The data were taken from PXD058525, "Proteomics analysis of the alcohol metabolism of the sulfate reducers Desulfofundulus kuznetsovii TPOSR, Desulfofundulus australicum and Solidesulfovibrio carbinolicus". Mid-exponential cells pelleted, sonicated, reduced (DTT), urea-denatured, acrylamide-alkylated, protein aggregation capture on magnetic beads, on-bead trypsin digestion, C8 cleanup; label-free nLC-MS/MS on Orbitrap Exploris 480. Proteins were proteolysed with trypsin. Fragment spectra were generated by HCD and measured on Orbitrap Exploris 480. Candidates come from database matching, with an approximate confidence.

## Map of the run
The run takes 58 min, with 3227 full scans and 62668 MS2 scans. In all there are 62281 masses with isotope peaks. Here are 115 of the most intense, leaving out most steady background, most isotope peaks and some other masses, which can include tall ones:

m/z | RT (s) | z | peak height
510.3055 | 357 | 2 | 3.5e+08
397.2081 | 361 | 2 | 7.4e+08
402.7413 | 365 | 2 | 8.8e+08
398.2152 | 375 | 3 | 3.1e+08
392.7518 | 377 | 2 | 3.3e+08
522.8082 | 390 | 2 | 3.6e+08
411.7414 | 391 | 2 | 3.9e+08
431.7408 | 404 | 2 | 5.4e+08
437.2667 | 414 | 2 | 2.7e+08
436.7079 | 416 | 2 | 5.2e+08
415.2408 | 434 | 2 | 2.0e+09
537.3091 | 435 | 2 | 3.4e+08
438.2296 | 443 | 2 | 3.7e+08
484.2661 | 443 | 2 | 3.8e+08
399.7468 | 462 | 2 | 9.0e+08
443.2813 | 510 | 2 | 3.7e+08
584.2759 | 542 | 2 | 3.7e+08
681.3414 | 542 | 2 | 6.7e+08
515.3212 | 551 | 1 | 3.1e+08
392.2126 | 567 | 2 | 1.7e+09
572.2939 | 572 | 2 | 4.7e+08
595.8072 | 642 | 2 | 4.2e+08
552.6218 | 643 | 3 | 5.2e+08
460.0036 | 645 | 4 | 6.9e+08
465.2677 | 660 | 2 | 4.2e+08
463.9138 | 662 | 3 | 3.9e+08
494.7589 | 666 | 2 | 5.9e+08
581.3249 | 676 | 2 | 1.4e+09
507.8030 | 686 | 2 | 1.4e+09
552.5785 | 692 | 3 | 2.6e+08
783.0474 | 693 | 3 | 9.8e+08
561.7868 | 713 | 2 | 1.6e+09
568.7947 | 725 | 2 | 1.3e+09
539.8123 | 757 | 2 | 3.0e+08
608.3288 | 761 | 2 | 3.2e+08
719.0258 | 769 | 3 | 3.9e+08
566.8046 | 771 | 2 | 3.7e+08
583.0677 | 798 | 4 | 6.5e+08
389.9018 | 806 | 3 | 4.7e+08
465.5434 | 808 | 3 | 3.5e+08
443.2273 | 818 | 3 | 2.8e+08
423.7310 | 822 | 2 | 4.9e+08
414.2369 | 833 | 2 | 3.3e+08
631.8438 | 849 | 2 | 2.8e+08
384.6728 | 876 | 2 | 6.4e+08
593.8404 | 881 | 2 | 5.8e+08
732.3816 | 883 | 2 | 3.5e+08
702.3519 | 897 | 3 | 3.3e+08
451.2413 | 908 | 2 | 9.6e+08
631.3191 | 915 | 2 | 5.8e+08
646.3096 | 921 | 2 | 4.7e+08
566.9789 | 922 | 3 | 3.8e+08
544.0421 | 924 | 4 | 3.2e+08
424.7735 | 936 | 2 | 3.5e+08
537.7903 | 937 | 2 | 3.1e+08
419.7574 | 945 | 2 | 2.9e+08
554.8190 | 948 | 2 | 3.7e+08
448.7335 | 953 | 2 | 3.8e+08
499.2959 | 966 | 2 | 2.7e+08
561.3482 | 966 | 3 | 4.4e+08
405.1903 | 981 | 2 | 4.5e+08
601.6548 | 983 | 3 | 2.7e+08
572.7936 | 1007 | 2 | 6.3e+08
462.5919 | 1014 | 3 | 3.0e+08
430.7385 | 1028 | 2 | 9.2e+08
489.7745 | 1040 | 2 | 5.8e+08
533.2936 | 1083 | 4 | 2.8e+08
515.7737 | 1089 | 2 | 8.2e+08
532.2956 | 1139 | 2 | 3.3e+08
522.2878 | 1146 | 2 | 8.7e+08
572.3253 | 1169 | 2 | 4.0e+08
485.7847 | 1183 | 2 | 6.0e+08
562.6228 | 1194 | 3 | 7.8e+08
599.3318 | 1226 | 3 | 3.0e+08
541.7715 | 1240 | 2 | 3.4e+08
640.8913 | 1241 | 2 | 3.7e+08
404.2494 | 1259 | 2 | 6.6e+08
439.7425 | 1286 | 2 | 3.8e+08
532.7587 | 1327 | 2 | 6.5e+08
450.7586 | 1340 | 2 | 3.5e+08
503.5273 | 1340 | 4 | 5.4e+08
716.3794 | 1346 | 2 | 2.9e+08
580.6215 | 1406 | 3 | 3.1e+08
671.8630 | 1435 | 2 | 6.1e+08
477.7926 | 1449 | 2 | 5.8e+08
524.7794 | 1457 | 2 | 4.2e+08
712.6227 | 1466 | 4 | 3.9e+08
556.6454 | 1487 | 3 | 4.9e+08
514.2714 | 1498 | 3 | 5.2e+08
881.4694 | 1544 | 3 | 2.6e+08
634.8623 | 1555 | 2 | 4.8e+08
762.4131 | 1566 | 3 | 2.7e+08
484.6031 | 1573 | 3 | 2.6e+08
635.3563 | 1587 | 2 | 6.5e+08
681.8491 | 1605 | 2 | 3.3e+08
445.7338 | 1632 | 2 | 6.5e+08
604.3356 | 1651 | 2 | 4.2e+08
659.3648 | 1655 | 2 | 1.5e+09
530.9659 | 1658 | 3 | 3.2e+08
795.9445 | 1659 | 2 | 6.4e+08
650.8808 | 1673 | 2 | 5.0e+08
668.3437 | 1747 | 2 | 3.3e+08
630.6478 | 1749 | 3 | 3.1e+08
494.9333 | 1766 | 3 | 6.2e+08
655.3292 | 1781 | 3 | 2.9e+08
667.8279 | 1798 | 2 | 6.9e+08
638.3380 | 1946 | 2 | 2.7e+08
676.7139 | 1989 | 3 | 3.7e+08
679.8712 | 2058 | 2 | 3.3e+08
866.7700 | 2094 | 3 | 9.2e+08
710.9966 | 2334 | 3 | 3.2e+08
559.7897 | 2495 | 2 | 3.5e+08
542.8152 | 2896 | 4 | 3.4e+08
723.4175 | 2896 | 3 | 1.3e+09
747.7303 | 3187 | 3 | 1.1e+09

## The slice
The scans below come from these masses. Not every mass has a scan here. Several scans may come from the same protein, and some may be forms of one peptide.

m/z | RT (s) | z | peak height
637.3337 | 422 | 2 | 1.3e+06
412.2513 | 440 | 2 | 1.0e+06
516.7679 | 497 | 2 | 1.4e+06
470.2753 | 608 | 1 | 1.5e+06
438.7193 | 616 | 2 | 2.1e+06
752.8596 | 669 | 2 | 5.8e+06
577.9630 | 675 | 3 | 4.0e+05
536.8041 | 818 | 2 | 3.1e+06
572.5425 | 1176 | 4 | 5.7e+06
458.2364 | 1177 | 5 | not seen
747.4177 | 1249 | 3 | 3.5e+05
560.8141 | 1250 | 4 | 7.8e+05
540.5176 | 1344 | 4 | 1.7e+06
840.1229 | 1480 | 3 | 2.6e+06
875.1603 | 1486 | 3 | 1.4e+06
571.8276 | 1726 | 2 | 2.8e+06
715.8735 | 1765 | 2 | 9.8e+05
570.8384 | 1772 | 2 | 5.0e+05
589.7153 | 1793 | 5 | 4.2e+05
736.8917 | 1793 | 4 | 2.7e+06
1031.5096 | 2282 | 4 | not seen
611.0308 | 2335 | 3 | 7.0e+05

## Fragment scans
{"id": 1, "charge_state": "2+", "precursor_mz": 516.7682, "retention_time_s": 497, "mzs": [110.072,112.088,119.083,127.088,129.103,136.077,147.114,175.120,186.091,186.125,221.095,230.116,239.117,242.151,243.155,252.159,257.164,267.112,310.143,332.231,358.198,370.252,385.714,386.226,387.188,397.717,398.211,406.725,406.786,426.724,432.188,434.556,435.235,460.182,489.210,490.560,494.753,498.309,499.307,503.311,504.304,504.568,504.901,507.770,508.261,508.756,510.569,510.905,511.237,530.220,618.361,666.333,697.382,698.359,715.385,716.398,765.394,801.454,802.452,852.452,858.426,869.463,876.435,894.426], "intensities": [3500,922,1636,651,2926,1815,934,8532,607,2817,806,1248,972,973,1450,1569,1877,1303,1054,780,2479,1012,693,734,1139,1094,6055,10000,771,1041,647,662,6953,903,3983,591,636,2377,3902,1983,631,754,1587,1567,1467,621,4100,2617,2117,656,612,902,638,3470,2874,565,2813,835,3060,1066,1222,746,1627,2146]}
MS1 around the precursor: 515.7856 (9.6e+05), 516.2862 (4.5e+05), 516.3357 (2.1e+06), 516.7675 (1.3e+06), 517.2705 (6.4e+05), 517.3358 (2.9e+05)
Peak labels: 112.088 (immonium R-NH3); 136.077 (immonium Y); 175.120 (y1); 221.095 (b2); 243.155 (y4-H2O^2+); 252.159 (y4^2+); 310.143 (internal PPD); 358.198 (y6^2+); 397.717 (y7-H2O^2+); 398.211 (y7-NH3^2+); 406.725 (y7^2+); 426.724 (y8-NH3^2+); 435.235 (y8^2+); 503.311 (y4); 507.770 (precursor-H2O^2+); 508.261 (precursor-NH3^2+); 530.220 (b5); 697.382 (y6-H2O); 698.359 (y6-NH3); 715.385 (y6); 852.452 (y8-NH3); 858.426 (b8); 869.463 (y8)
Best candidate: YGPPDATRR
Confidence: 60%
From: Peptidoglycan-binding protein LysM (C3Y92_13745, A0A4P6HM01, Solidesulfovibrio carbinolicus), if the peptide is right

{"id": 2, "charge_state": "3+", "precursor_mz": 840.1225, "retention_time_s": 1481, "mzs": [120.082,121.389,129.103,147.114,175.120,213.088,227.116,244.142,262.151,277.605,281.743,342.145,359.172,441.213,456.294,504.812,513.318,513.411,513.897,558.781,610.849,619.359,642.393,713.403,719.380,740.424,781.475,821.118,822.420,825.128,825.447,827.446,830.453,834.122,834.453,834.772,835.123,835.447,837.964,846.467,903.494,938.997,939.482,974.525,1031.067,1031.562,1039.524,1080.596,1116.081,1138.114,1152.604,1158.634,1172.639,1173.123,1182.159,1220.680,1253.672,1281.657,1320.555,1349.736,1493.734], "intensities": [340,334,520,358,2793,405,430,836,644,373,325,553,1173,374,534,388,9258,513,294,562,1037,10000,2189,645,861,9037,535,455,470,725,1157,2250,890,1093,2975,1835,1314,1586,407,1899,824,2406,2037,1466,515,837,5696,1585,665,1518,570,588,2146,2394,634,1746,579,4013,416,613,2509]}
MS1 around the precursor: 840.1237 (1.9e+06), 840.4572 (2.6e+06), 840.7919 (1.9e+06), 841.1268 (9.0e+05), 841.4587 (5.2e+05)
Peak labels: 175.120 (y1); 213.088 (internal PD); 227.116 (b2-NH3); 244.142 (b2); 342.145 (b3-NH3); 359.172 (b3); 441.213 (b4-NH3); 456.294 (y8^2+); 504.812 (y9-NH3^2+); 513.318 (y9^2+); 610.849 (y11-NH3^2+); 619.359 (y11^2+); 642.393 (y6); 713.403 (b7); 740.424 (y13^2+); 781.475 (y7-NH3); 827.446 (b8); 834.122 (precursor-H2O^3+); 834.453 (precursor-NH3^3+); 837.964 (y15-NH3^2+); 846.467 (y15^2+); 903.494 (y16^2+); 938.997 (b17^2+); 974.525 (y18^2+); 1031.067 (y19^2+); 1031.562 (y19^2+ isotope); 1039.524 (b10); 1080.596 (y20^2+); 1116.081 (b21^2+); 1138.114 (y21^2+); 1152.604 (b11); 1172.639 (b22^2+); 1220.680 (y11-NH3); 1281.657 (b12); 1349.736 (y12-NH3); 1493.734 (b14)
Best candidate: SRDVIAANPDIEPDNIRPGTVLR
Confidence: 99%
From: Peptidoglycan-binding protein LysM (C3Y92_13745, A0A4P6HM01, Solidesulfovibrio carbinolicus)

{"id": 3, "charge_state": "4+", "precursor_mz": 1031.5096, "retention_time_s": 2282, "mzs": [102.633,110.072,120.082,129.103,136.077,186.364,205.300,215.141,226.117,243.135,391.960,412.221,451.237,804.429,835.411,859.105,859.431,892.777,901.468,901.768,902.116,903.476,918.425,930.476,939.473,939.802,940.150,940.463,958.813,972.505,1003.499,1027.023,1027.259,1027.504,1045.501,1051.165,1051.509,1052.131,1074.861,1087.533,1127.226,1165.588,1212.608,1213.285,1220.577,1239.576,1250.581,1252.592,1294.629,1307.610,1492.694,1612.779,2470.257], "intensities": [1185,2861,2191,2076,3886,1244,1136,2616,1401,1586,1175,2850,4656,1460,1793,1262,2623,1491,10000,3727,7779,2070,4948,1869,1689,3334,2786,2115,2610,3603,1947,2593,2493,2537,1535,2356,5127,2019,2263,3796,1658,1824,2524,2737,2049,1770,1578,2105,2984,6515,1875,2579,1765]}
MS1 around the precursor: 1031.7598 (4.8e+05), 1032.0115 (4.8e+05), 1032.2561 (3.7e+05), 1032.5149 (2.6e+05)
Peak labels: 110.072 (immonium H); 120.082 (immonium F); 129.103 (y1-H2O); 136.077 (immonium Y); 215.141 (a2); 243.135 (b2); 451.237 (y9^2+); 804.429 (y8); 901.468 (y9); 901.768 (b23^3+); 939.473 (b24^3+); 939.802 (b24^3+ isotope); 972.505 (y10); 1027.023 (precursor-H2O^4+); 1027.259 (precursor-NH3^4+); 1027.504 (precursor-NH3^4+ isotope); 1051.165 (b27^3+); 1051.509 (b27^3+ isotope); 1074.861 (b28^3+); 1087.533 (y11); 1212.608 (y32^3+); 1250.581 (y12); 1307.610 (y13)
Best candidate: ELGGMPLKNVTYSFFKDQFYHAEIGYDAPGASEALEK
Confidence: 60%
From: Peptidoglycan-binding protein LysM (C3Y92_13745, A0A4P6HM01, Solidesulfovibrio carbinolicus), if the peptide is right

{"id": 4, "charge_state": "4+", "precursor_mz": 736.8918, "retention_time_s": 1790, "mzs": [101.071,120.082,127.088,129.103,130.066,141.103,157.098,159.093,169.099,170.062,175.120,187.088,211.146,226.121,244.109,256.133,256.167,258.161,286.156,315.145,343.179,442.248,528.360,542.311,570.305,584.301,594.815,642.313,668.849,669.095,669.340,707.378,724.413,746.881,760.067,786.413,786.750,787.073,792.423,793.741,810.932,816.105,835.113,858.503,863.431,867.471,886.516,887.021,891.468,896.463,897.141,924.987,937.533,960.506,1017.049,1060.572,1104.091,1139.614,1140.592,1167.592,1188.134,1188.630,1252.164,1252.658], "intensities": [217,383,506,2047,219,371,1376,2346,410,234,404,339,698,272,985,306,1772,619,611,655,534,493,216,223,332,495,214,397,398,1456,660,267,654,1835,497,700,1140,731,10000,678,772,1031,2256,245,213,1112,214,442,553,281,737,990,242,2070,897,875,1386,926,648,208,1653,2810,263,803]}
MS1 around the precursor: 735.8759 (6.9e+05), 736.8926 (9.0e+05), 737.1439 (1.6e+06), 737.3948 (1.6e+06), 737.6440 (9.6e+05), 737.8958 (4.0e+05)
Peak labels: 129.103 (a2); 141.103 (internal AP-CO); 157.098 (b2); 159.093 (immonium W); 169.099 (internal AP); 175.120 (y1); 211.146 (internal PI); 226.121 (internal GAP); 244.109 (internal WG); 256.133 (internal PAS); 256.167 (b3); 286.156 (y2-H2O); 315.145 (internal WGA); 343.179 (y3-H2O); 442.248 (b4); 542.311 (a6); 570.305 (b6); 584.301 (y10^2+); 707.378 (y19^3+); 724.413 (y6); 746.881 (y13^2+); 760.067 (y21^3+); 792.423 (y22^3+); 810.932 (y14^2+); 816.105 (y23^3+); 835.113 (y24^3+); 867.471 (y15^2+); 896.463 (y8); 897.141 (y25^3+); 924.987 (y16^2+); 960.506 (y17^2+); 1017.049 (y18^2+); 1060.572 (y19^2+); 1104.091 (y20^2+); 1139.614 (y21^2+); 1167.592 (y10); 1188.134 (y22^2+); 1188.630 (y22^2+ isotope); 1252.164 (y24^2+)
Best candidate: GVVWGAPASSLADLKPIDRDGDIIHGER
Confidence: 99%
From: Peptidoglycan-binding protein LysM (C3Y92_13745, A0A4P6HM01, Solidesulfovibrio carbinolicus)

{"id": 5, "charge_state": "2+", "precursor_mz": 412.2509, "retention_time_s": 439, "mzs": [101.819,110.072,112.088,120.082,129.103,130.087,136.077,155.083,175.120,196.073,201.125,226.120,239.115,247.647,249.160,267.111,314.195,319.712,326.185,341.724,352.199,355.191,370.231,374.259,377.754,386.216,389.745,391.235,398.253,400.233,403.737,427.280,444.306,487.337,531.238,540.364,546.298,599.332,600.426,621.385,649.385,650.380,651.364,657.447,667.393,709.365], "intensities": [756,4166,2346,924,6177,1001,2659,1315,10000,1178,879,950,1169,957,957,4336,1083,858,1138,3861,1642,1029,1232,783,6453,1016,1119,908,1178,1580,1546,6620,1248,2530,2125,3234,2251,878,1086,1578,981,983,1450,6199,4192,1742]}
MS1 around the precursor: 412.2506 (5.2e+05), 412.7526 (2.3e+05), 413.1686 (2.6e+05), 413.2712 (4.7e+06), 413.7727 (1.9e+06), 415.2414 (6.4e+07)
Peak labels: nothing assigned
Best candidate: none found

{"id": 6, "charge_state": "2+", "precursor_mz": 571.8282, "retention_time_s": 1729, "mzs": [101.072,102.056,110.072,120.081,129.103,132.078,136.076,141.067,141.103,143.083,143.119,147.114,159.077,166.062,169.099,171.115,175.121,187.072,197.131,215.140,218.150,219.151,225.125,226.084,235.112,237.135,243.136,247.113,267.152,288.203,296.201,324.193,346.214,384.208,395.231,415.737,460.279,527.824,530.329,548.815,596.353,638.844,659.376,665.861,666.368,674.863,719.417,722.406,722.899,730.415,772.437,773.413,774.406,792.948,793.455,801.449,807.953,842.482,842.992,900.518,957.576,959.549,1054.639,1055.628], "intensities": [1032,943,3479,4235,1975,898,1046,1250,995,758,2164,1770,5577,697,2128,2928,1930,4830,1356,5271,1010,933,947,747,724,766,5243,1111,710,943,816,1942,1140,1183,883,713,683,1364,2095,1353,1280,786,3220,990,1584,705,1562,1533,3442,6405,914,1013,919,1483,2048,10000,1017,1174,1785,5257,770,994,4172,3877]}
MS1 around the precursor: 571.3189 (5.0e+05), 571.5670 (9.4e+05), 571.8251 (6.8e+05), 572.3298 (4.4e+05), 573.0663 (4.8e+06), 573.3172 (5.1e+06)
Peak labels: 102.056 (a1); 175.121 (y1); 215.140 (a2); 225.125 (b2-H2O); 243.136 (b2); 288.203 (y2); 324.193 (b3-H2O); 395.231 (b4-H2O); 530.329 (y4); 659.376 (y5); 730.415 (y6); 801.449 (y7); 900.518 (y8)
Best candidate: ELVAAEEILR
Confidence: 99%
From: Bifunctional protein GlmU (glmU, A0A4P6HQH6, Solidesulfovibrio carbinolicus)

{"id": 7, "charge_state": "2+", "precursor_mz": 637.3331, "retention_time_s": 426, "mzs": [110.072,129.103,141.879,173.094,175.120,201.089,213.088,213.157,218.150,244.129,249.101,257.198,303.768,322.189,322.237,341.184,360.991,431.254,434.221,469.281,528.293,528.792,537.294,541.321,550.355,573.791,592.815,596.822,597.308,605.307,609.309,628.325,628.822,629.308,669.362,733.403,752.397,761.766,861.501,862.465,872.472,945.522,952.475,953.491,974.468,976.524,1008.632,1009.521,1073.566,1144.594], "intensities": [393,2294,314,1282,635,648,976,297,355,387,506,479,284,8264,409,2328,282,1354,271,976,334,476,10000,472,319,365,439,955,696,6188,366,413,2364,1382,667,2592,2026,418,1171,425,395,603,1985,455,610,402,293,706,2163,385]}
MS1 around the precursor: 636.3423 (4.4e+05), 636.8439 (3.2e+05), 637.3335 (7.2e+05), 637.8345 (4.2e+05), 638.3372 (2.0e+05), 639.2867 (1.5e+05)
Peak labels: 173.094 (a2); 175.120 (y1); 201.089 (b2); 213.088 (internal PD); 244.129 (internal DK); 257.198 (internal KK); 322.189 (y2); 341.184 (internal PDK); 431.254 (y7^2+); 469.281 (internal PDKK); 528.293 (y9-H2O^2+); 537.294 (y9^2+); 592.815 (y10-H2O^2+); 605.307 (y5); 628.325 (precursor-H2O^2+); 628.822 (precursor-NH3^2+); 669.362 (b6); 733.403 (y6); 861.501 (y7); 952.475 (b9); 976.524 (y8); 1073.566 (y9)
Best candidate: AEPDKKPADFR
Confidence: 99%
From: Peptidoglycan-binding protein LysM (C3Y92_13745, A0A4P6HM01, Solidesulfovibrio carbinolicus)

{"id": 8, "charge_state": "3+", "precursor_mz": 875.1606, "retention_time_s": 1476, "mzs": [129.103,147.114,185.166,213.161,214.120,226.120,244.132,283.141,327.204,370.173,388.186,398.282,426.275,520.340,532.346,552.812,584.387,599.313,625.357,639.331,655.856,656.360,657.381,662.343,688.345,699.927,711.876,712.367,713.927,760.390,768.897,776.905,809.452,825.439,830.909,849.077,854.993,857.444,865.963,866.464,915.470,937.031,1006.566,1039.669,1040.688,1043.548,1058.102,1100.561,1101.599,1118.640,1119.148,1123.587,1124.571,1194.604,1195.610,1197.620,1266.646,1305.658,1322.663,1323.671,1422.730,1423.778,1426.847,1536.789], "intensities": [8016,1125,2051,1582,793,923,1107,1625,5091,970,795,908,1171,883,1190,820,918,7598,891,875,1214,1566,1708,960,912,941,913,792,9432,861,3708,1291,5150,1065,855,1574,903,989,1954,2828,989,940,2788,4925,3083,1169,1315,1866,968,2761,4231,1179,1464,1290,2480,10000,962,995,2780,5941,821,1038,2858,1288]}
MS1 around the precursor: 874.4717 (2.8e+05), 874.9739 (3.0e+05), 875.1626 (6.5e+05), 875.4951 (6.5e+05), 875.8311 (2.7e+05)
Peak labels: 129.103 (y1-H2O); 147.114 (y1); 283.141 (internal PGQ); 370.173 (b4-H2O); 388.186 (b4); 599.313 (y10^2+); 639.331 (y5); 655.856 (y11^2+); 656.360 (y11^2+ isotope); 657.381 (b13^2+); 713.927 (b14^2+); 809.452 (y14^2+); 854.993 (b17^2+); 915.470 (y7); 1006.566 (b10); 1043.548 (y8); 1100.561 (y9); 1118.640 (y20^2+); 1119.148 (y20^2+ isotope); 1197.620 (y10); 1423.778 (y12); 1426.847 (b14)
Best candidate: SGDKPPKKPAPPLLPGQYIEYTVK
Confidence: 90%
From: Peptidoglycan-binding protein LysM (C3Y92_13745, A0A4P6HM01, Solidesulfovibrio carbinolicus)

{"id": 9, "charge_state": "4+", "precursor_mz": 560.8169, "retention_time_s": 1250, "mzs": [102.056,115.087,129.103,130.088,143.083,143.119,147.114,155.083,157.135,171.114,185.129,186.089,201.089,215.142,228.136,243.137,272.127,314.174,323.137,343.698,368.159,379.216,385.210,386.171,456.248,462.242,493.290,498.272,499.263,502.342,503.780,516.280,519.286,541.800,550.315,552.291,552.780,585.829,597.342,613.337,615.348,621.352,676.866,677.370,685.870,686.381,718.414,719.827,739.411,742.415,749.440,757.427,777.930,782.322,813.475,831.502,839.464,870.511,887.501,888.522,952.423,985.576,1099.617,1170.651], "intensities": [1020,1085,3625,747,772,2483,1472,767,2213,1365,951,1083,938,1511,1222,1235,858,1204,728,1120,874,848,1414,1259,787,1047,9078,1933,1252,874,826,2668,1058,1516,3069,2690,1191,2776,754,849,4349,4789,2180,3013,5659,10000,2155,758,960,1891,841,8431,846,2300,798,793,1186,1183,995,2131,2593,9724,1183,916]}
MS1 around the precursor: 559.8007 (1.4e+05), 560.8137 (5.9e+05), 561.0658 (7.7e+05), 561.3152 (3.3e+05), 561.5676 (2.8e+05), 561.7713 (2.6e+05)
Peak labels: 102.056 (immonium E); 115.087 (internal AA-CO); 129.103 (y1-H2O); 130.088 (y1-NH3); 143.083 (internal AA); 143.119 (internal VA-CO); 147.114 (y1); 155.083 (internal PG); 157.135 (internal AI-CO); 171.114 (internal VA); 185.129 (internal AI); 186.089 (internal QG); 201.089 (internal EA); 215.142 (internal LT); 228.136 (internal NL); 243.137 (internal IE); 272.127 (internal EAA); 314.174 (internal AIE); 343.698 (b7^2+); 379.216 (b8^2+); 385.210 (internal AAIE); 386.171 (internal EAAN); 493.290 (y9^2+); 498.272 (b5-H2O); 499.263 (b5-NH3); 502.342 (y4); 516.280 (b5); 541.800 (y10-NH3^2+); 550.315 (y10^2+); 585.829 (y11^2+); 597.342 (b6-H2O); 615.348 (b6); 621.352 (y12^2+); 676.866 (b14^2+); 677.370 (b14^2+ isotope); 685.870 (y13^2+); 686.381 (b7); 718.414 (y6); 739.411 (b8-H2O); 742.415 (y14^2+); 757.427 (b8); 777.930 (y15^2+); 813.475 (y7-H2O); 831.502 (y7); 870.511 (b9); 888.522 (y8); 985.576 (y9); 1099.617 (y10); 1170.651 (y11)
Best candidate: KQGTTVAAIEAANPGLTDKNLK
Confidence: 99%
From: Peptidoglycan-binding protein LysM (C3Y92_13745, A0A4P6HM01, Solidesulfovibrio carbinolicus)

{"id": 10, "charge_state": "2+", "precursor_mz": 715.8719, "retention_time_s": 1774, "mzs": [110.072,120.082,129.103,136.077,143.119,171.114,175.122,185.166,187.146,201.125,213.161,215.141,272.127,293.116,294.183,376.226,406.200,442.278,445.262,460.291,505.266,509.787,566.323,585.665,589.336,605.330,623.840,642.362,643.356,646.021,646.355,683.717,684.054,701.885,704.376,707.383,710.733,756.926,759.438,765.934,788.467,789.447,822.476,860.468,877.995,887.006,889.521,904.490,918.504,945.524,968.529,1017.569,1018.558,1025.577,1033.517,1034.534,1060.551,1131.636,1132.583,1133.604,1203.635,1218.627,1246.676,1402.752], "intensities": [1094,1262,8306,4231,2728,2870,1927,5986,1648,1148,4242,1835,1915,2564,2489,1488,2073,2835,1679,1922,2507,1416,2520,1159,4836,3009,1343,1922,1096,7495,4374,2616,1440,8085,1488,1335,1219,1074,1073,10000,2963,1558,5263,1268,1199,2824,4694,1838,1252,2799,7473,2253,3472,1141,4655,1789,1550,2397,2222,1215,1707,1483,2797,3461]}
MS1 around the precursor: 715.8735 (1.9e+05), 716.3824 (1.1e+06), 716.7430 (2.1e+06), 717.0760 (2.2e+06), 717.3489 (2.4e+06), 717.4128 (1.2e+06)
Peak labels: 120.082 (immonium F); 175.122 (y1); 272.127 (b3); 642.362 (y6); 860.468 (y8); 1060.551 (y10)
Best candidate: AEAVEAAFPELAGR
Confidence: 90%
From: Bifunctional protein GlmU (glmU, A0A4P6HQH6, Solidesulfovibrio carbinolicus)
Probable co-eluting peptide: VLYEIKGVDIETAKEALTR (3+), giving 213.161 (b2); 376.226 (b3); 460.291 (y4); 505.266 (b4); 589.336 (y5); 788.467 (y7); 889.521 (y8); 1017.569 (b9); 1018.558 (y9); 1246.676 (y11)

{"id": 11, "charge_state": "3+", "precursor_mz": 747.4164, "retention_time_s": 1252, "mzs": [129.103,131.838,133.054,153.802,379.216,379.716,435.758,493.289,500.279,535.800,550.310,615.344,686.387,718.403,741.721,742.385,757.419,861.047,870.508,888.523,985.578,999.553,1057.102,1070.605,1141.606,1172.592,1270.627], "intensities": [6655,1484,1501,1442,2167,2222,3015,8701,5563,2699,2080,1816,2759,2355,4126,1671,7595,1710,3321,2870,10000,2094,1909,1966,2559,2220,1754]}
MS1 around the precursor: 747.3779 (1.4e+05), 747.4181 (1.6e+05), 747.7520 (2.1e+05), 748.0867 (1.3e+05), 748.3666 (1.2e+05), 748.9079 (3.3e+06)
The same neutral mass as scan 9, in a different charge state and at about the same time. The peaks in common include that scan's b8, b8^2+, b9, y6, y8, y9, y9^2+ and y10^2+.
Peak labels: 129.103 (y1-H2O); 379.216 (b8^2+); 435.758 (b9^2+); 493.289 (y9^2+); 500.279 (b10^2+); 535.800 (b11^2+); 550.310 (y10^2+); 615.344 (b6); 686.387 (b7); 718.403 (y6); 757.419 (b8); 870.508 (b9); 888.523 (y8); 985.578 (y9); 999.553 (b10); 1070.605 (b11)
Best candidate: KQGTTVAAIEAANPGLTDKNLK
Confidence: 90%
From: Peptidoglycan-binding protein LysM (C3Y92_13745, A0A4P6HM01, Solidesulfovibrio carbinolicus)

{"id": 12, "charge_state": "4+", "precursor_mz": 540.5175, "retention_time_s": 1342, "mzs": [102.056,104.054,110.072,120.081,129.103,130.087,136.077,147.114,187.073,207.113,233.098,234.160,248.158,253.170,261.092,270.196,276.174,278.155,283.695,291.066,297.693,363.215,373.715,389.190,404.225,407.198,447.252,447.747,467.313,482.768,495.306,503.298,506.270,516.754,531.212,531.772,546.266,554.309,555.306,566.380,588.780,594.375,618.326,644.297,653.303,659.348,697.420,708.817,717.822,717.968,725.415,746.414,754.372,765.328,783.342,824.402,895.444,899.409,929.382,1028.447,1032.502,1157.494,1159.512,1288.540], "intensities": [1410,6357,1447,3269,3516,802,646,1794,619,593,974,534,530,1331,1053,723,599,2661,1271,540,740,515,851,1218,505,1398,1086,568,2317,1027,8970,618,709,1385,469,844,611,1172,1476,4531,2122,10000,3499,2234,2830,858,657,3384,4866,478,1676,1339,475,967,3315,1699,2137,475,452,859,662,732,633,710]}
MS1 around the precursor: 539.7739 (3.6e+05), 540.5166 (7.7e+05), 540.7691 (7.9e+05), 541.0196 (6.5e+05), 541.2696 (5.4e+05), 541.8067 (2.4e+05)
Peak labels: 102.056 (immonium E); 104.054 (immonium M); 110.072 (immonium H); 120.081 (immonium F); 129.103 (y1-H2O); 130.087 (y1-NH3); 147.114 (y1); 187.073 (internal EG); 233.098 (internal ME-CO); 248.158 (b5^2+); 253.170 (b2-NH3); 261.092 (internal ME); 270.196 (b2); 278.155 (y2); 297.693 (b6^2+); 363.215 (b7^2+); 389.190 (y3-H2O); 407.198 (y3); 467.313 (a5); 495.306 (b5); 506.270 (y4); 516.754 (y9^2+); 566.380 (a6); 588.780 (y11^2+); 594.375 (b6); 644.297 (y12-H2O^2+); 653.303 (y12^2+); 697.420 (a7); 708.817 (y13-H2O^2+); 717.822 (y13^2+); 725.415 (b7); 783.342 (y14^2+); 824.402 (y7); 895.444 (y8); 1032.502 (y9); 1159.512 (y11-NH3)
Best candidate: LRPGAVMEEGSHAGNFVEMK
Confidence: 99%
From: Bifunctional protein GlmU (glmU, A0A4P6HQH6, Solidesulfovibrio carbinolicus)

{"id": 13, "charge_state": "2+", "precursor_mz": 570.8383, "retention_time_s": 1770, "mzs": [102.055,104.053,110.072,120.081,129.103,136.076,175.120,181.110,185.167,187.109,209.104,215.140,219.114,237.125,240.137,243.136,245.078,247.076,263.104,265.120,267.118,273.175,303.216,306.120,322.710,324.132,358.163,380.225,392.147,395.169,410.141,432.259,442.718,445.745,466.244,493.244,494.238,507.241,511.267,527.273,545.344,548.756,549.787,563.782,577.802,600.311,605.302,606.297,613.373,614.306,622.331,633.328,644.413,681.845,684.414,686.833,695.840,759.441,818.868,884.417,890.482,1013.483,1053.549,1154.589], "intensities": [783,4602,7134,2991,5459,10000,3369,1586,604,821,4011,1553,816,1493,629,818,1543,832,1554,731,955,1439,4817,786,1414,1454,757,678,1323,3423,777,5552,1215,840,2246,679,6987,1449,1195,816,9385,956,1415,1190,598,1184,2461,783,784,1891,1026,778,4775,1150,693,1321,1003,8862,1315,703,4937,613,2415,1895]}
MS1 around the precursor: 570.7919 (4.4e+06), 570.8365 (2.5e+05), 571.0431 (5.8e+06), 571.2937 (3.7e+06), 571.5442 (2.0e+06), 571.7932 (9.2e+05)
Peak labels: 102.055 (immonium E); 175.120 (y1); 215.140 (a2); 243.136 (b2); 613.373 (y5); 684.414 (y6)
Best candidate: LETIAPLLDR
Confidence: 90%
From: Bifunctional protein GlmU (glmU, A0A4P6HQH6, Solidesulfovibrio carbinolicus)
Probable co-eluting peptide: HADAVKFDELTYMDVLEKR (4+), giving 209.104 (b2); 303.216 (y2); 324.132 (b3); 395.169 (b4); 432.259 (y3); 494.238 (b5); 545.344 (y4); 622.331 (b6); 644.413 (y5); 759.441 (y6); 890.482 (y7); 1154.589 (y9)

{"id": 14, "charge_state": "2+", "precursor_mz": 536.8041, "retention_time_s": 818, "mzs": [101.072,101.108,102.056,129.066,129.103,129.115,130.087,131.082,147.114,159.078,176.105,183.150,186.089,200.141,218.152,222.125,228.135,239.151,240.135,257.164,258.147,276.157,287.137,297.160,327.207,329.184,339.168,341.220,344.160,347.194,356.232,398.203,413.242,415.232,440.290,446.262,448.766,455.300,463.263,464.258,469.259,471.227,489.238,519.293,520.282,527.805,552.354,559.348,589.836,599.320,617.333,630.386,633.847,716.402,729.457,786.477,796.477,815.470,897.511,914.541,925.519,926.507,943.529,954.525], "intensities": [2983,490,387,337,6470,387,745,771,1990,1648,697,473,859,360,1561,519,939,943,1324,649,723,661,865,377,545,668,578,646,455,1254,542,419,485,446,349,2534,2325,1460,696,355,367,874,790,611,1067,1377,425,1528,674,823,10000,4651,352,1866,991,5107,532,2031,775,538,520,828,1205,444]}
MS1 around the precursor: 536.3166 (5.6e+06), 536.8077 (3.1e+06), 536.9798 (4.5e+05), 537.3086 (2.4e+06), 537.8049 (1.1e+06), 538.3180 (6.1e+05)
Peak labels: 101.072 (immonium Q); 101.108 (immonium K); 102.056 (immonium E); 129.103 (y1-H2O); 130.087 (y1-NH3); 131.082 (a2); 147.114 (y1); 159.078 (b2); 200.141 (y2-H2O); 218.152 (y2); 228.135 (internal GVA); 287.137 (b3); 329.184 (y3-H2O); 341.220 (internal GVAI); 344.160 (b4); 347.194 (y3); 413.242 (internal AIVE); 446.262 (y4); 448.766 (y9-H2O^2+); 527.805 (precursor-H2O^2+); 559.348 (y5); 630.386 (y6); 729.457 (y7); 786.477 (y8); 897.511 (y9-NH3); 914.541 (y9); 926.507 (b10); 954.525 (y10-NH3)
Best candidate: TGQGVAIVEAK
Confidence: 90%
From: Bifunctional protein GlmU (glmU, A0A4P6HQH6, Solidesulfovibrio carbinolicus)
Probable co-eluting peptide: KQVVPPFEK (2+), giving 257.164 (b2); 276.157 (y2); 356.232 (b3); 455.300 (b4); 520.282 (y4); 552.354 (b5); 617.333 (y5); 716.402 (y6); 796.477 (b7); 815.470 (y7); 925.519 (b8); 943.529 (y8)

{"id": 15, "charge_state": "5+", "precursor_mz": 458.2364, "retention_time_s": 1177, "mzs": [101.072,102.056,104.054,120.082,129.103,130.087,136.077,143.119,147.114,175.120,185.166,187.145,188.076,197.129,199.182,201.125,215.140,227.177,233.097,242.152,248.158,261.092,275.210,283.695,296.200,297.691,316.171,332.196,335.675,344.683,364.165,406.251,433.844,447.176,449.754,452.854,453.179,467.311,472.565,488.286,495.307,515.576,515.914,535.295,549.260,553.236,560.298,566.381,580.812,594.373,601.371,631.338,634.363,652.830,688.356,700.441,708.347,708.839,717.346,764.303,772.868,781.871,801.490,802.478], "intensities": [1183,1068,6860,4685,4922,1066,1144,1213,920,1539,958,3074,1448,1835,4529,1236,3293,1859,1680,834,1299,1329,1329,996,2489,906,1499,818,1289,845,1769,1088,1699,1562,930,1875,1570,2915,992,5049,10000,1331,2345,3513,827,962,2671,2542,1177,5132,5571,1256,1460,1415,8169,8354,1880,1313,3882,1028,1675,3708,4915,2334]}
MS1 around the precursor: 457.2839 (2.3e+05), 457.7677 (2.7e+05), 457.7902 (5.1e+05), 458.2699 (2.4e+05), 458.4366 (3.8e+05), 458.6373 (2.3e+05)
Compared with scan 12, this peptide measures about 128.10 Da heavier. Shared peaks include that scan's b5, b5^2+, b6, b6^2+ and y1. Moved by the same mass, divided by the ion's charge: scan 12's y2 to 406.251 (y3 here), y3 to 535.295 (y4 here), y4 to 634.363 (y5 here), y11^2+ to 652.830 (y12^2+ here), y12^2+ to 717.346 (y13^2+ here).
Peak labels: 102.056 (immonium E); 104.054 (immonium M); 120.082 (immonium F); 129.103 (y1-H2O); 130.087 (y1-NH3); 147.114 (y1); 175.120 (b3-H2O^2+); 248.158 (b5^2+); 275.210 (y2); 297.691 (b6^2+); 406.251 (y3); 467.311 (a5); 495.307 (b5); 535.295 (y4); 566.381 (a6); 594.373 (b6); 634.363 (y5); 652.830 (y12^2+); 708.347 (y13-H2O^2+); 708.839 (y13-NH3^2+); 717.346 (y13^2+); 772.868 (y14-H2O^2+); 781.871 (y14^2+)
Best candidate: LRPGAVMEEGSHAGNFVEMKK
Confidence: 99%
From: Bifunctional protein GlmU (glmU, A0A4P6HQH6, Solidesulfovibrio carbinolicus)
Probable co-eluting peptide: ITVLGVQGK (2+), giving 215.140 (b2); 332.196 (y3); 488.286 (y5); 601.371 (y6); 700.441 (y7); 801.490 (y8)

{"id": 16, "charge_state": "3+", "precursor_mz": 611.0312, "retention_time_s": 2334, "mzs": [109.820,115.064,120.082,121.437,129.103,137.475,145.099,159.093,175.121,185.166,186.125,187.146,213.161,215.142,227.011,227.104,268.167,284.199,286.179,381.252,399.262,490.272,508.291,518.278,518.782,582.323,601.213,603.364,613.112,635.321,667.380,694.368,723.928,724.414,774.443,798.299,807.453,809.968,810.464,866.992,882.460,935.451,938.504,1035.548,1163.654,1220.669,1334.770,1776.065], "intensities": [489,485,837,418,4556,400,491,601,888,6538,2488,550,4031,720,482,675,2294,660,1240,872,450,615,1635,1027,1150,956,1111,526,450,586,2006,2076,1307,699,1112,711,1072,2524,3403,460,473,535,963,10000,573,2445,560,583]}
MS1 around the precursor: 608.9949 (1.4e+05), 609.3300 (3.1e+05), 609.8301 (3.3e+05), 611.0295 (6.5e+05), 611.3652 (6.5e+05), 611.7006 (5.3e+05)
Peak labels: 159.093 (immonium W); 175.121 (y1); 185.166 (a2); 186.125 (internal GK); 187.146 (internal TL-CO); 213.161 (b2); 215.142 (internal TL); 268.167 (internal LAT-H2O); 284.199 (b3); 286.179 (internal LAT); 399.262 (internal LATL); 508.291 (y4); 518.278 (y8^2+); 518.782 (y8^2+ isotope); 582.323 (y9^2+); 667.380 (y11^2+); 694.368 (y5); 723.928 (y12^2+); 774.443 (y13^2+); 807.453 (y6); 809.968 (y14^2+); 810.464 (y14^2+ isotope); 938.504 (y7); 1035.548 (y8); 1163.654 (y9); 1220.669 (y10)
Best candidate: VLATLLGKPMLWYVAR
Confidence: 99%
From: Bifunctional protein GlmU (glmU, A0A4P6HQH6, Solidesulfovibrio carbinolicus)

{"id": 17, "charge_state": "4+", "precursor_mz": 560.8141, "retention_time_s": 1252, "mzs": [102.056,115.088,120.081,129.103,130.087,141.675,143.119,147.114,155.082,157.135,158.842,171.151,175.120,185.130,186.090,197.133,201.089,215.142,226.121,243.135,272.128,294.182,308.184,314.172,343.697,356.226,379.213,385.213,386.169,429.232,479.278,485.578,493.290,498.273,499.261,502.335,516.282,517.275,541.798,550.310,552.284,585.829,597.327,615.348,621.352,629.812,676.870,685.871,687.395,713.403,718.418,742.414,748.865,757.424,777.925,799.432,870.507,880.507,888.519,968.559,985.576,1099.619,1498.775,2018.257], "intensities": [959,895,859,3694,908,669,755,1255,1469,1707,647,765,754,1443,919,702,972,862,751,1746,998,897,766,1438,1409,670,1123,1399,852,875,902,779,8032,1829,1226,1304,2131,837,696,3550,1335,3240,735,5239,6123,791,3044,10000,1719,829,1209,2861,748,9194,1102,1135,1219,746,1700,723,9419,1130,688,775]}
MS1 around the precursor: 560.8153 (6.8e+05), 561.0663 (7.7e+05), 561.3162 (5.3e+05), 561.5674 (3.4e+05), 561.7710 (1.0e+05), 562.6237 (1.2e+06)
Same neutral mass as scan 11, at another charge and at about the same time. Shared peaks include that scan's b8, b8^2+, b9, y6, y8, y9, y9^2+ and y10^2+.
Peak labels: 102.056 (immonium E); 120.081 (b2-H2O^2+); 129.103 (y1-H2O); 130.087 (y1-NH3); 147.114 (y1); 155.082 (internal PG); 157.135 (internal AI-CO); 185.130 (internal AI); 186.090 (internal QG); 201.089 (internal EA); 215.142 (internal LT); 243.135 (internal IE); 272.128 (internal EAA); 308.184 (b6^2+); 314.172 (internal AIE); 343.697 (b7^2+); 379.213 (b8^2+); 385.213 (internal AAIE); 386.169 (internal EAAN); 493.290 (y9^2+); 498.273 (b5-H2O); 499.261 (b5-NH3); 502.335 (y4); 516.282 (b5); 541.798 (y10-NH3^2+); 550.310 (y10^2+); 585.829 (y11^2+); 597.327 (b6-H2O); 615.348 (b6); 621.352 (y12^2+); 676.870 (b14^2+); 685.871 (y13^2+); 718.418 (y6); 742.414 (y14^2+); 757.424 (b8); 777.925 (y15^2+); 870.507 (b9); 888.519 (y8); 968.559 (y9-NH3); 985.576 (y9); 1099.619 (y10)
Best candidate: KQGTTVAAIEAANPGLTDKNLK
Confidence: 99%
From: Peptidoglycan-binding protein LysM (C3Y92_13745, A0A4P6HM01, Solidesulfovibrio carbinolicus)

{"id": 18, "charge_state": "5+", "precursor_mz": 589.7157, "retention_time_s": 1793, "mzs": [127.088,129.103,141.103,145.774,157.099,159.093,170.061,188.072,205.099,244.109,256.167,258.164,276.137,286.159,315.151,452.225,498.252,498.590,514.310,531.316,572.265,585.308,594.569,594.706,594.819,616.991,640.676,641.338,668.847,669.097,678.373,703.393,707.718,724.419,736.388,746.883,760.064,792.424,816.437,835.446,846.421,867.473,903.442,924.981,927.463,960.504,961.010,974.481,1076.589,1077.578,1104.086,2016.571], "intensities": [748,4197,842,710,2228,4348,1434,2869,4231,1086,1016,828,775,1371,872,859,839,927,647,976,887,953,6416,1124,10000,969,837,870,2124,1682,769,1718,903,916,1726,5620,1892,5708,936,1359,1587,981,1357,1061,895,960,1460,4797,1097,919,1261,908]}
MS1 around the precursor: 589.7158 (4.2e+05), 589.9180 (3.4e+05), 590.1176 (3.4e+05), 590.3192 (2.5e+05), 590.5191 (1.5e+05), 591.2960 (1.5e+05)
Same neutral mass as scan 4, at another charge and at about the same time. Shared peaks include that scan's y6, y13^2+, y15^2+, y16^2+, y17^2+, y20^2+, y21^3+ and y22^3+.
Peak labels: 129.103 (a2); 157.099 (b2); 159.093 (immonium W); 256.167 (b3); 498.252 (y4); 616.991 (y16^3+); 640.676 (y17^3+); 678.373 (y18^3+); 724.419 (y6); 736.388 (y20^3+); 746.883 (y13^2+); 760.064 (y21^3+); 792.424 (y22^3+); 816.437 (b24^3+); 867.473 (y15^2+); 924.981 (y16^2+); 960.504 (y17^2+); 961.010 (y17^2+ isotope); 1104.086 (y20^2+)
Best candidate: GVVWGAPASSLADLKPIDRDGDIIHGER
Confidence: 90%
From: Peptidoglycan-binding protein LysM (C3Y92_13745, A0A4P6HM01, Solidesulfovibrio carbinolicus)

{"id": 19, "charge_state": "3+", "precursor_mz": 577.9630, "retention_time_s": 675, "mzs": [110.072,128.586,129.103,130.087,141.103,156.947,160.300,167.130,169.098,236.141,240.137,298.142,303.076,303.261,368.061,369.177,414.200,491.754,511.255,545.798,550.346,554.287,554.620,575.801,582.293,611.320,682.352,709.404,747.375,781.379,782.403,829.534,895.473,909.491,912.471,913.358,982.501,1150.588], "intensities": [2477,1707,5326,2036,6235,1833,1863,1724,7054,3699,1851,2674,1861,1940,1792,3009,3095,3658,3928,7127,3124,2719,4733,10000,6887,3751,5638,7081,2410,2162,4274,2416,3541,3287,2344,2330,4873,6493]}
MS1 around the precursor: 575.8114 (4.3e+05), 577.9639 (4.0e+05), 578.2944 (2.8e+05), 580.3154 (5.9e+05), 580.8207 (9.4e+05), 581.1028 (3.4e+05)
Peak labels: 129.103 (y1-H2O); 130.087 (y1-NH3); 141.103 (a2); 169.098 (b2); 240.137 (b3); 298.142 (internal PAE); 369.177 (b4); 491.754 (y9^2+); 511.255 (b6); 554.287 (y17^3+); 554.620 (y17^3+ isotope); 575.801 (y11^2+); 582.293 (b7); 611.320 (y12^2+); 682.352 (y14^2+); 709.404 (y6); 782.403 (y16^2+); 895.473 (y8); 982.501 (y9); 1150.588 (y11)
Best candidate: APAEAAAPASGEGSYRVK
Confidence: 90%
From: Peptidoglycan-binding protein LysM (C3Y92_13745, A0A4P6HM01, Solidesulfovibrio carbinolicus)

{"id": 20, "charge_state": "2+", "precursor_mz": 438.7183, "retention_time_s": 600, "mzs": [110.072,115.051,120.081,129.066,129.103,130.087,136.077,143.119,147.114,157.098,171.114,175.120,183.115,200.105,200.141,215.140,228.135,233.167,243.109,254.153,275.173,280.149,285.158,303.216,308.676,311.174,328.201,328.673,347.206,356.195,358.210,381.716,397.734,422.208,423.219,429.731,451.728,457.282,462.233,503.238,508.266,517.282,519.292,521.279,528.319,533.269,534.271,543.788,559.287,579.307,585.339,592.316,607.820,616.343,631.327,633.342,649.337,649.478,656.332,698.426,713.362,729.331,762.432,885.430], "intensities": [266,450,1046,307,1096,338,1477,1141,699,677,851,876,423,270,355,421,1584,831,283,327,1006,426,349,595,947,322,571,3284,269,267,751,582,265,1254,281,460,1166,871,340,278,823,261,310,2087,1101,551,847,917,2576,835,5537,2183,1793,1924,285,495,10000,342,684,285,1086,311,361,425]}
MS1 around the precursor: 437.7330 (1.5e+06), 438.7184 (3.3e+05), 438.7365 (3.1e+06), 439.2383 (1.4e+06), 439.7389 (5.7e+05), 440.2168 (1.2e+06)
Peak labels: 136.077 (immonium Y); 175.120 (y1); 280.149 (y5^2+); 328.673 (y6^2+); 347.206 (y3); 462.233 (y4); 559.287 (y5); 656.332 (y6); 713.362 (y7)
Best candidate: YGPPDATR
Confidence: 95%
From: Peptidoglycan-binding protein LysM (C3Y92_13745, A0A4P6HM01, Solidesulfovibrio carbinolicus)

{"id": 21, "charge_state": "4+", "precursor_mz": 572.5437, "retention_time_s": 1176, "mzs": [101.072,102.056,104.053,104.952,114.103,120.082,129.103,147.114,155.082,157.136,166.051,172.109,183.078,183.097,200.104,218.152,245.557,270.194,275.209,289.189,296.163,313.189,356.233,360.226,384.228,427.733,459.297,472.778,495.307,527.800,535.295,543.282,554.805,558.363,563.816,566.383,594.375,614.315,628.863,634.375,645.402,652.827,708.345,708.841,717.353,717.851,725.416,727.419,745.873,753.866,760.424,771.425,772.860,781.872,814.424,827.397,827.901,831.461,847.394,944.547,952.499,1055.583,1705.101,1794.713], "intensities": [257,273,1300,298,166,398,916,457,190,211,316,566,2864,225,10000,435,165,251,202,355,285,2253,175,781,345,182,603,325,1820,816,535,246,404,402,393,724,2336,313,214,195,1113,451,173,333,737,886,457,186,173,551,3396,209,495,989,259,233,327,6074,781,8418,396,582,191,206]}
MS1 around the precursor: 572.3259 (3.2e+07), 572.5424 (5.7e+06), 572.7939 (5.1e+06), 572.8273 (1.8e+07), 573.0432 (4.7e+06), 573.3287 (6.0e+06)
The same neutral mass as scan 15, at another charge and at about the same time. The peaks in common include scan 15's b5, b6, y1, y2, y4, y12^2+, y13^2+ and y14^2+.
Peak labels: 102.056 (immonium E); 104.053 (immonium M); 120.082 (immonium F); 129.103 (y1-H2O); 147.114 (y1); 270.194 (b2); 275.209 (y2); 427.733 (b8^2+); 495.307 (b5); 535.295 (y4); 566.383 (a6); 594.375 (b6); 652.827 (y12^2+); 708.345 (y13-H2O^2+); 708.841 (y13-NH3^2+); 717.353 (y13^2+); 717.851 (y13^2+ isotope); 725.416 (b7); 753.866 (b15^2+); 772.860 (y14-H2O^2+); 781.872 (y14^2+); 827.397 (b16^2+); 827.901 (b16^2+ isotope); 847.394 (y15^2+); 952.499 (y8)
Best candidate: LRPGAVMEEGSHAGNFVEMKK
Confidence: 99%
From: Bifunctional protein GlmU (glmU, A0A4P6HQH6, Solidesulfovibrio carbinolicus)
Probable co-eluting peptide: AQLADSVVAAAK (2+), giving 200.104 (b2); 218.152 (y2); 289.189 (y3); 313.189 (b3); 360.226 (y4); 384.228 (b4); 459.297 (y5); 558.363 (y6); 645.402 (y7); 760.424 (y8); 831.461 (y9); 944.547 (y10)

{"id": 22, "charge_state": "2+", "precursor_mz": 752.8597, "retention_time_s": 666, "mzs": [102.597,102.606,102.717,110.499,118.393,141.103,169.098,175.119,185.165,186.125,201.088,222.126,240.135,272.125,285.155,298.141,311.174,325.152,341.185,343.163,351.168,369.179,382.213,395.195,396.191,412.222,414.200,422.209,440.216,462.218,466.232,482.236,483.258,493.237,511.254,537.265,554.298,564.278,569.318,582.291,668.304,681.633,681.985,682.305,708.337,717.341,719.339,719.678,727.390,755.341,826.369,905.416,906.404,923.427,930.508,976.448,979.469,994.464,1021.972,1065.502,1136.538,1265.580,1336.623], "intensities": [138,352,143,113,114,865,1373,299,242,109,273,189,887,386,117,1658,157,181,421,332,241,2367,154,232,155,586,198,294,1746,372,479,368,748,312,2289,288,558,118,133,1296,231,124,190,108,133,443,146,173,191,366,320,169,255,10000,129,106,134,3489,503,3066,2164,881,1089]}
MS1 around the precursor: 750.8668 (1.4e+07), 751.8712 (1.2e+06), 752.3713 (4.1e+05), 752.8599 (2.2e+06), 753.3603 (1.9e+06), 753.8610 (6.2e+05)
Relative to scan 19, the neutral mass is about 227.16 Da lighter. The peaks in common include scan 19's b2, b3, b4, b6 and b7. Moved by the same mass, divided by the ion's charge: that scan's y6 to 482.236 (y4 here), y8 to 668.304 (y6 here), y9 to 755.341 (y7 here), y11 to 923.427 (y9 here), y11^2+ to 462.218 (y9^2+ here).
Peak labels: 141.103 (a2); 169.098 (b2); 175.119 (y1); 201.088 (internal AE); 222.126 (b3-H2O); 240.135 (b3); 272.125 (internal AEA); 298.141 (internal PAE); 311.174 (internal AAAP); 341.185 (a4); 343.163 (internal AEAA); 351.168 (b4-H2O); 369.179 (b4); 412.222 (a5); 422.209 (b5-H2O); 440.216 (b5); 462.218 (y9^2+); 482.236 (y4); 483.258 (a6); 511.254 (b6); 554.298 (a7); 564.278 (b7-H2O); 582.291 (b7); 668.304 (y6); 708.337 (y15-H2O^2+); 717.341 (y15^2+); 755.341 (y7); 826.369 (y8); 905.416 (y9-H2O); 906.404 (y9-NH3); 923.427 (y9); 976.448 (y10-H2O); 994.464 (y10); 1065.502 (y11); 1136.538 (y12); 1265.580 (y13); 1336.623 (y14)
Best candidate: APAEAAAPASGEGSYR
Confidence: 99%
From: Peptidoglycan-binding protein LysM (C3Y92_13745, A0A4P6HM01, Solidesulfovibrio carbinolicus)

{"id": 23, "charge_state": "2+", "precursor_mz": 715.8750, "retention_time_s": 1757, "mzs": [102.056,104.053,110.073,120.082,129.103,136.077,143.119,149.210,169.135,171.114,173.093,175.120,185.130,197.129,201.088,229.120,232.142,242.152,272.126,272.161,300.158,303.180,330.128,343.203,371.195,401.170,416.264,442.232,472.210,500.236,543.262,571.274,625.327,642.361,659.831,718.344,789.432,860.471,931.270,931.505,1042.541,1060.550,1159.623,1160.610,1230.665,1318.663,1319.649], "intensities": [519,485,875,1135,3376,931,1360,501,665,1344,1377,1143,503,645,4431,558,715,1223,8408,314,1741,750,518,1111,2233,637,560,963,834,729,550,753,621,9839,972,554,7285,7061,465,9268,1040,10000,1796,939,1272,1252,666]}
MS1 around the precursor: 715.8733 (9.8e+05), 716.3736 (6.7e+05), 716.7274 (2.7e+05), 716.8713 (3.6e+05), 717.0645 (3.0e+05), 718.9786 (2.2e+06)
The same precursor as scan 10 and at about the same time. Recurring here: scan 10's b3, y1, y6, y8 and y10.
Peak labels: 102.056 (immonium E); 120.082 (immonium F); 143.119 (internal AV-CO); 171.114 (internal AV); 173.093 (a2); 175.120 (y1); 185.130 (internal LA); 201.088 (b2); 229.120 (internal VE); 232.142 (y2); 242.152 (internal LAG); 272.126 (b3); 300.158 (internal EAV); 303.180 (y3); 343.203 (a4); 371.195 (b4); 416.264 (y4); 500.236 (b5); 571.274 (b6); 642.361 (y6); 789.432 (y7); 860.471 (y8); 931.505 (y9); 1042.541 (y10-H2O); 1060.550 (y10); 1159.623 (y11); 1230.665 (y12)
Best candidate: AEAVEAAFPELAGR
Confidence: 99%
From: Bifunctional protein GlmU (glmU, A0A4P6HQH6, Solidesulfovibrio carbinolicus)

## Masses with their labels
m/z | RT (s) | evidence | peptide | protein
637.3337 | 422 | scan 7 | AEPDKKPADFR | Peptidoglycan-binding protein LysM (A0A4P6HM01)
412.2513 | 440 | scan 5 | unknown | -
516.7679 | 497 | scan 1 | YGPPDATRR (uncertain) | Peptidoglycan-binding protein LysM (A0A4P6HM01), if the peptide is right
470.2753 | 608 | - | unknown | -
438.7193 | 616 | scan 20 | YGPPDATR | Peptidoglycan-binding protein LysM (A0A4P6HM01)
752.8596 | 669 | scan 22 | APAEAAAPASGEGSYR | Peptidoglycan-binding protein LysM (A0A4P6HM01)
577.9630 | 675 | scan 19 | APAEAAAPASGEGSYRVK | Peptidoglycan-binding protein LysM (A0A4P6HM01)
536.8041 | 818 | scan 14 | TGQGVAIVEAK | glmU
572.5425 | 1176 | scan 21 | LRPGAVMEEGSHAGNFVEMKK | glmU
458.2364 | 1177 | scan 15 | LRPGAVMEEGSHAGNFVEMKK | glmU
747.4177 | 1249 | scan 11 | KQGTTVAAIEAANPGLTDKNLK | Peptidoglycan-binding protein LysM (A0A4P6HM01)
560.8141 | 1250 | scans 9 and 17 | KQGTTVAAIEAANPGLTDKNLK | Peptidoglycan-binding protein LysM (A0A4P6HM01)
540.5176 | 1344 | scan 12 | LRPGAVMEEGSHAGNFVEMK | glmU
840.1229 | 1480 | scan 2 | SRDVIAANPDIEPDNIRPGTVLR | Peptidoglycan-binding protein LysM (A0A4P6HM01)
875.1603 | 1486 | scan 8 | SGDKPPKKPAPPLLPGQYIEYTVK | Peptidoglycan-binding protein LysM (A0A4P6HM01)
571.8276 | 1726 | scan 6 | ELVAAEEILR | glmU
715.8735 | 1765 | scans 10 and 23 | AEAVEAAFPELAGR | glmU
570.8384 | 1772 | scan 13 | LETIAPLLDR | glmU
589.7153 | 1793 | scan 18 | GVVWGAPASSLADLKPIDRDGDIIHGER | Peptidoglycan-binding protein LysM (A0A4P6HM01)
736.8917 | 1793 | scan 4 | GVVWGAPASSLADLKPIDRDGDIIHGER | Peptidoglycan-binding protein LysM (A0A4P6HM01)
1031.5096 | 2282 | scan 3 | ELGGMPLKNVTYSFFKDQFYHAEIGYDAPGASEALEK (uncertain) | Peptidoglycan-binding protein LysM (A0A4P6HM01), if the peptide is right
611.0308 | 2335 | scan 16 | VLATLLGKPMLWYVAR | glmU

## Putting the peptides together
- Scans 2, 4, 7, 8, 9, 11, 17, 18, 19, 20 and 22: 8 peptides of Peptidoglycan-binding protein LysM (C3Y92_13745, A0A4P6HM01, Solidesulfovibrio carbinolicus). These scans cover residues 27-65, 113-120, 180-197, 208-229, 240-263 and 279-301 of its 326 residues. Scans 1 and 3 may belong here too.
- Scans 6, 10, 12, 13, 14, 15, 16, 21 and 23: 7 peptides of Bifunctional protein GlmU (glmU, A0A4P6HQH6, Solidesulfovibrio carbinolicus). These scans cover residues 25-40, 58-71, 148-158, 181-190, 235-244 and 336-356 of its 453 residues.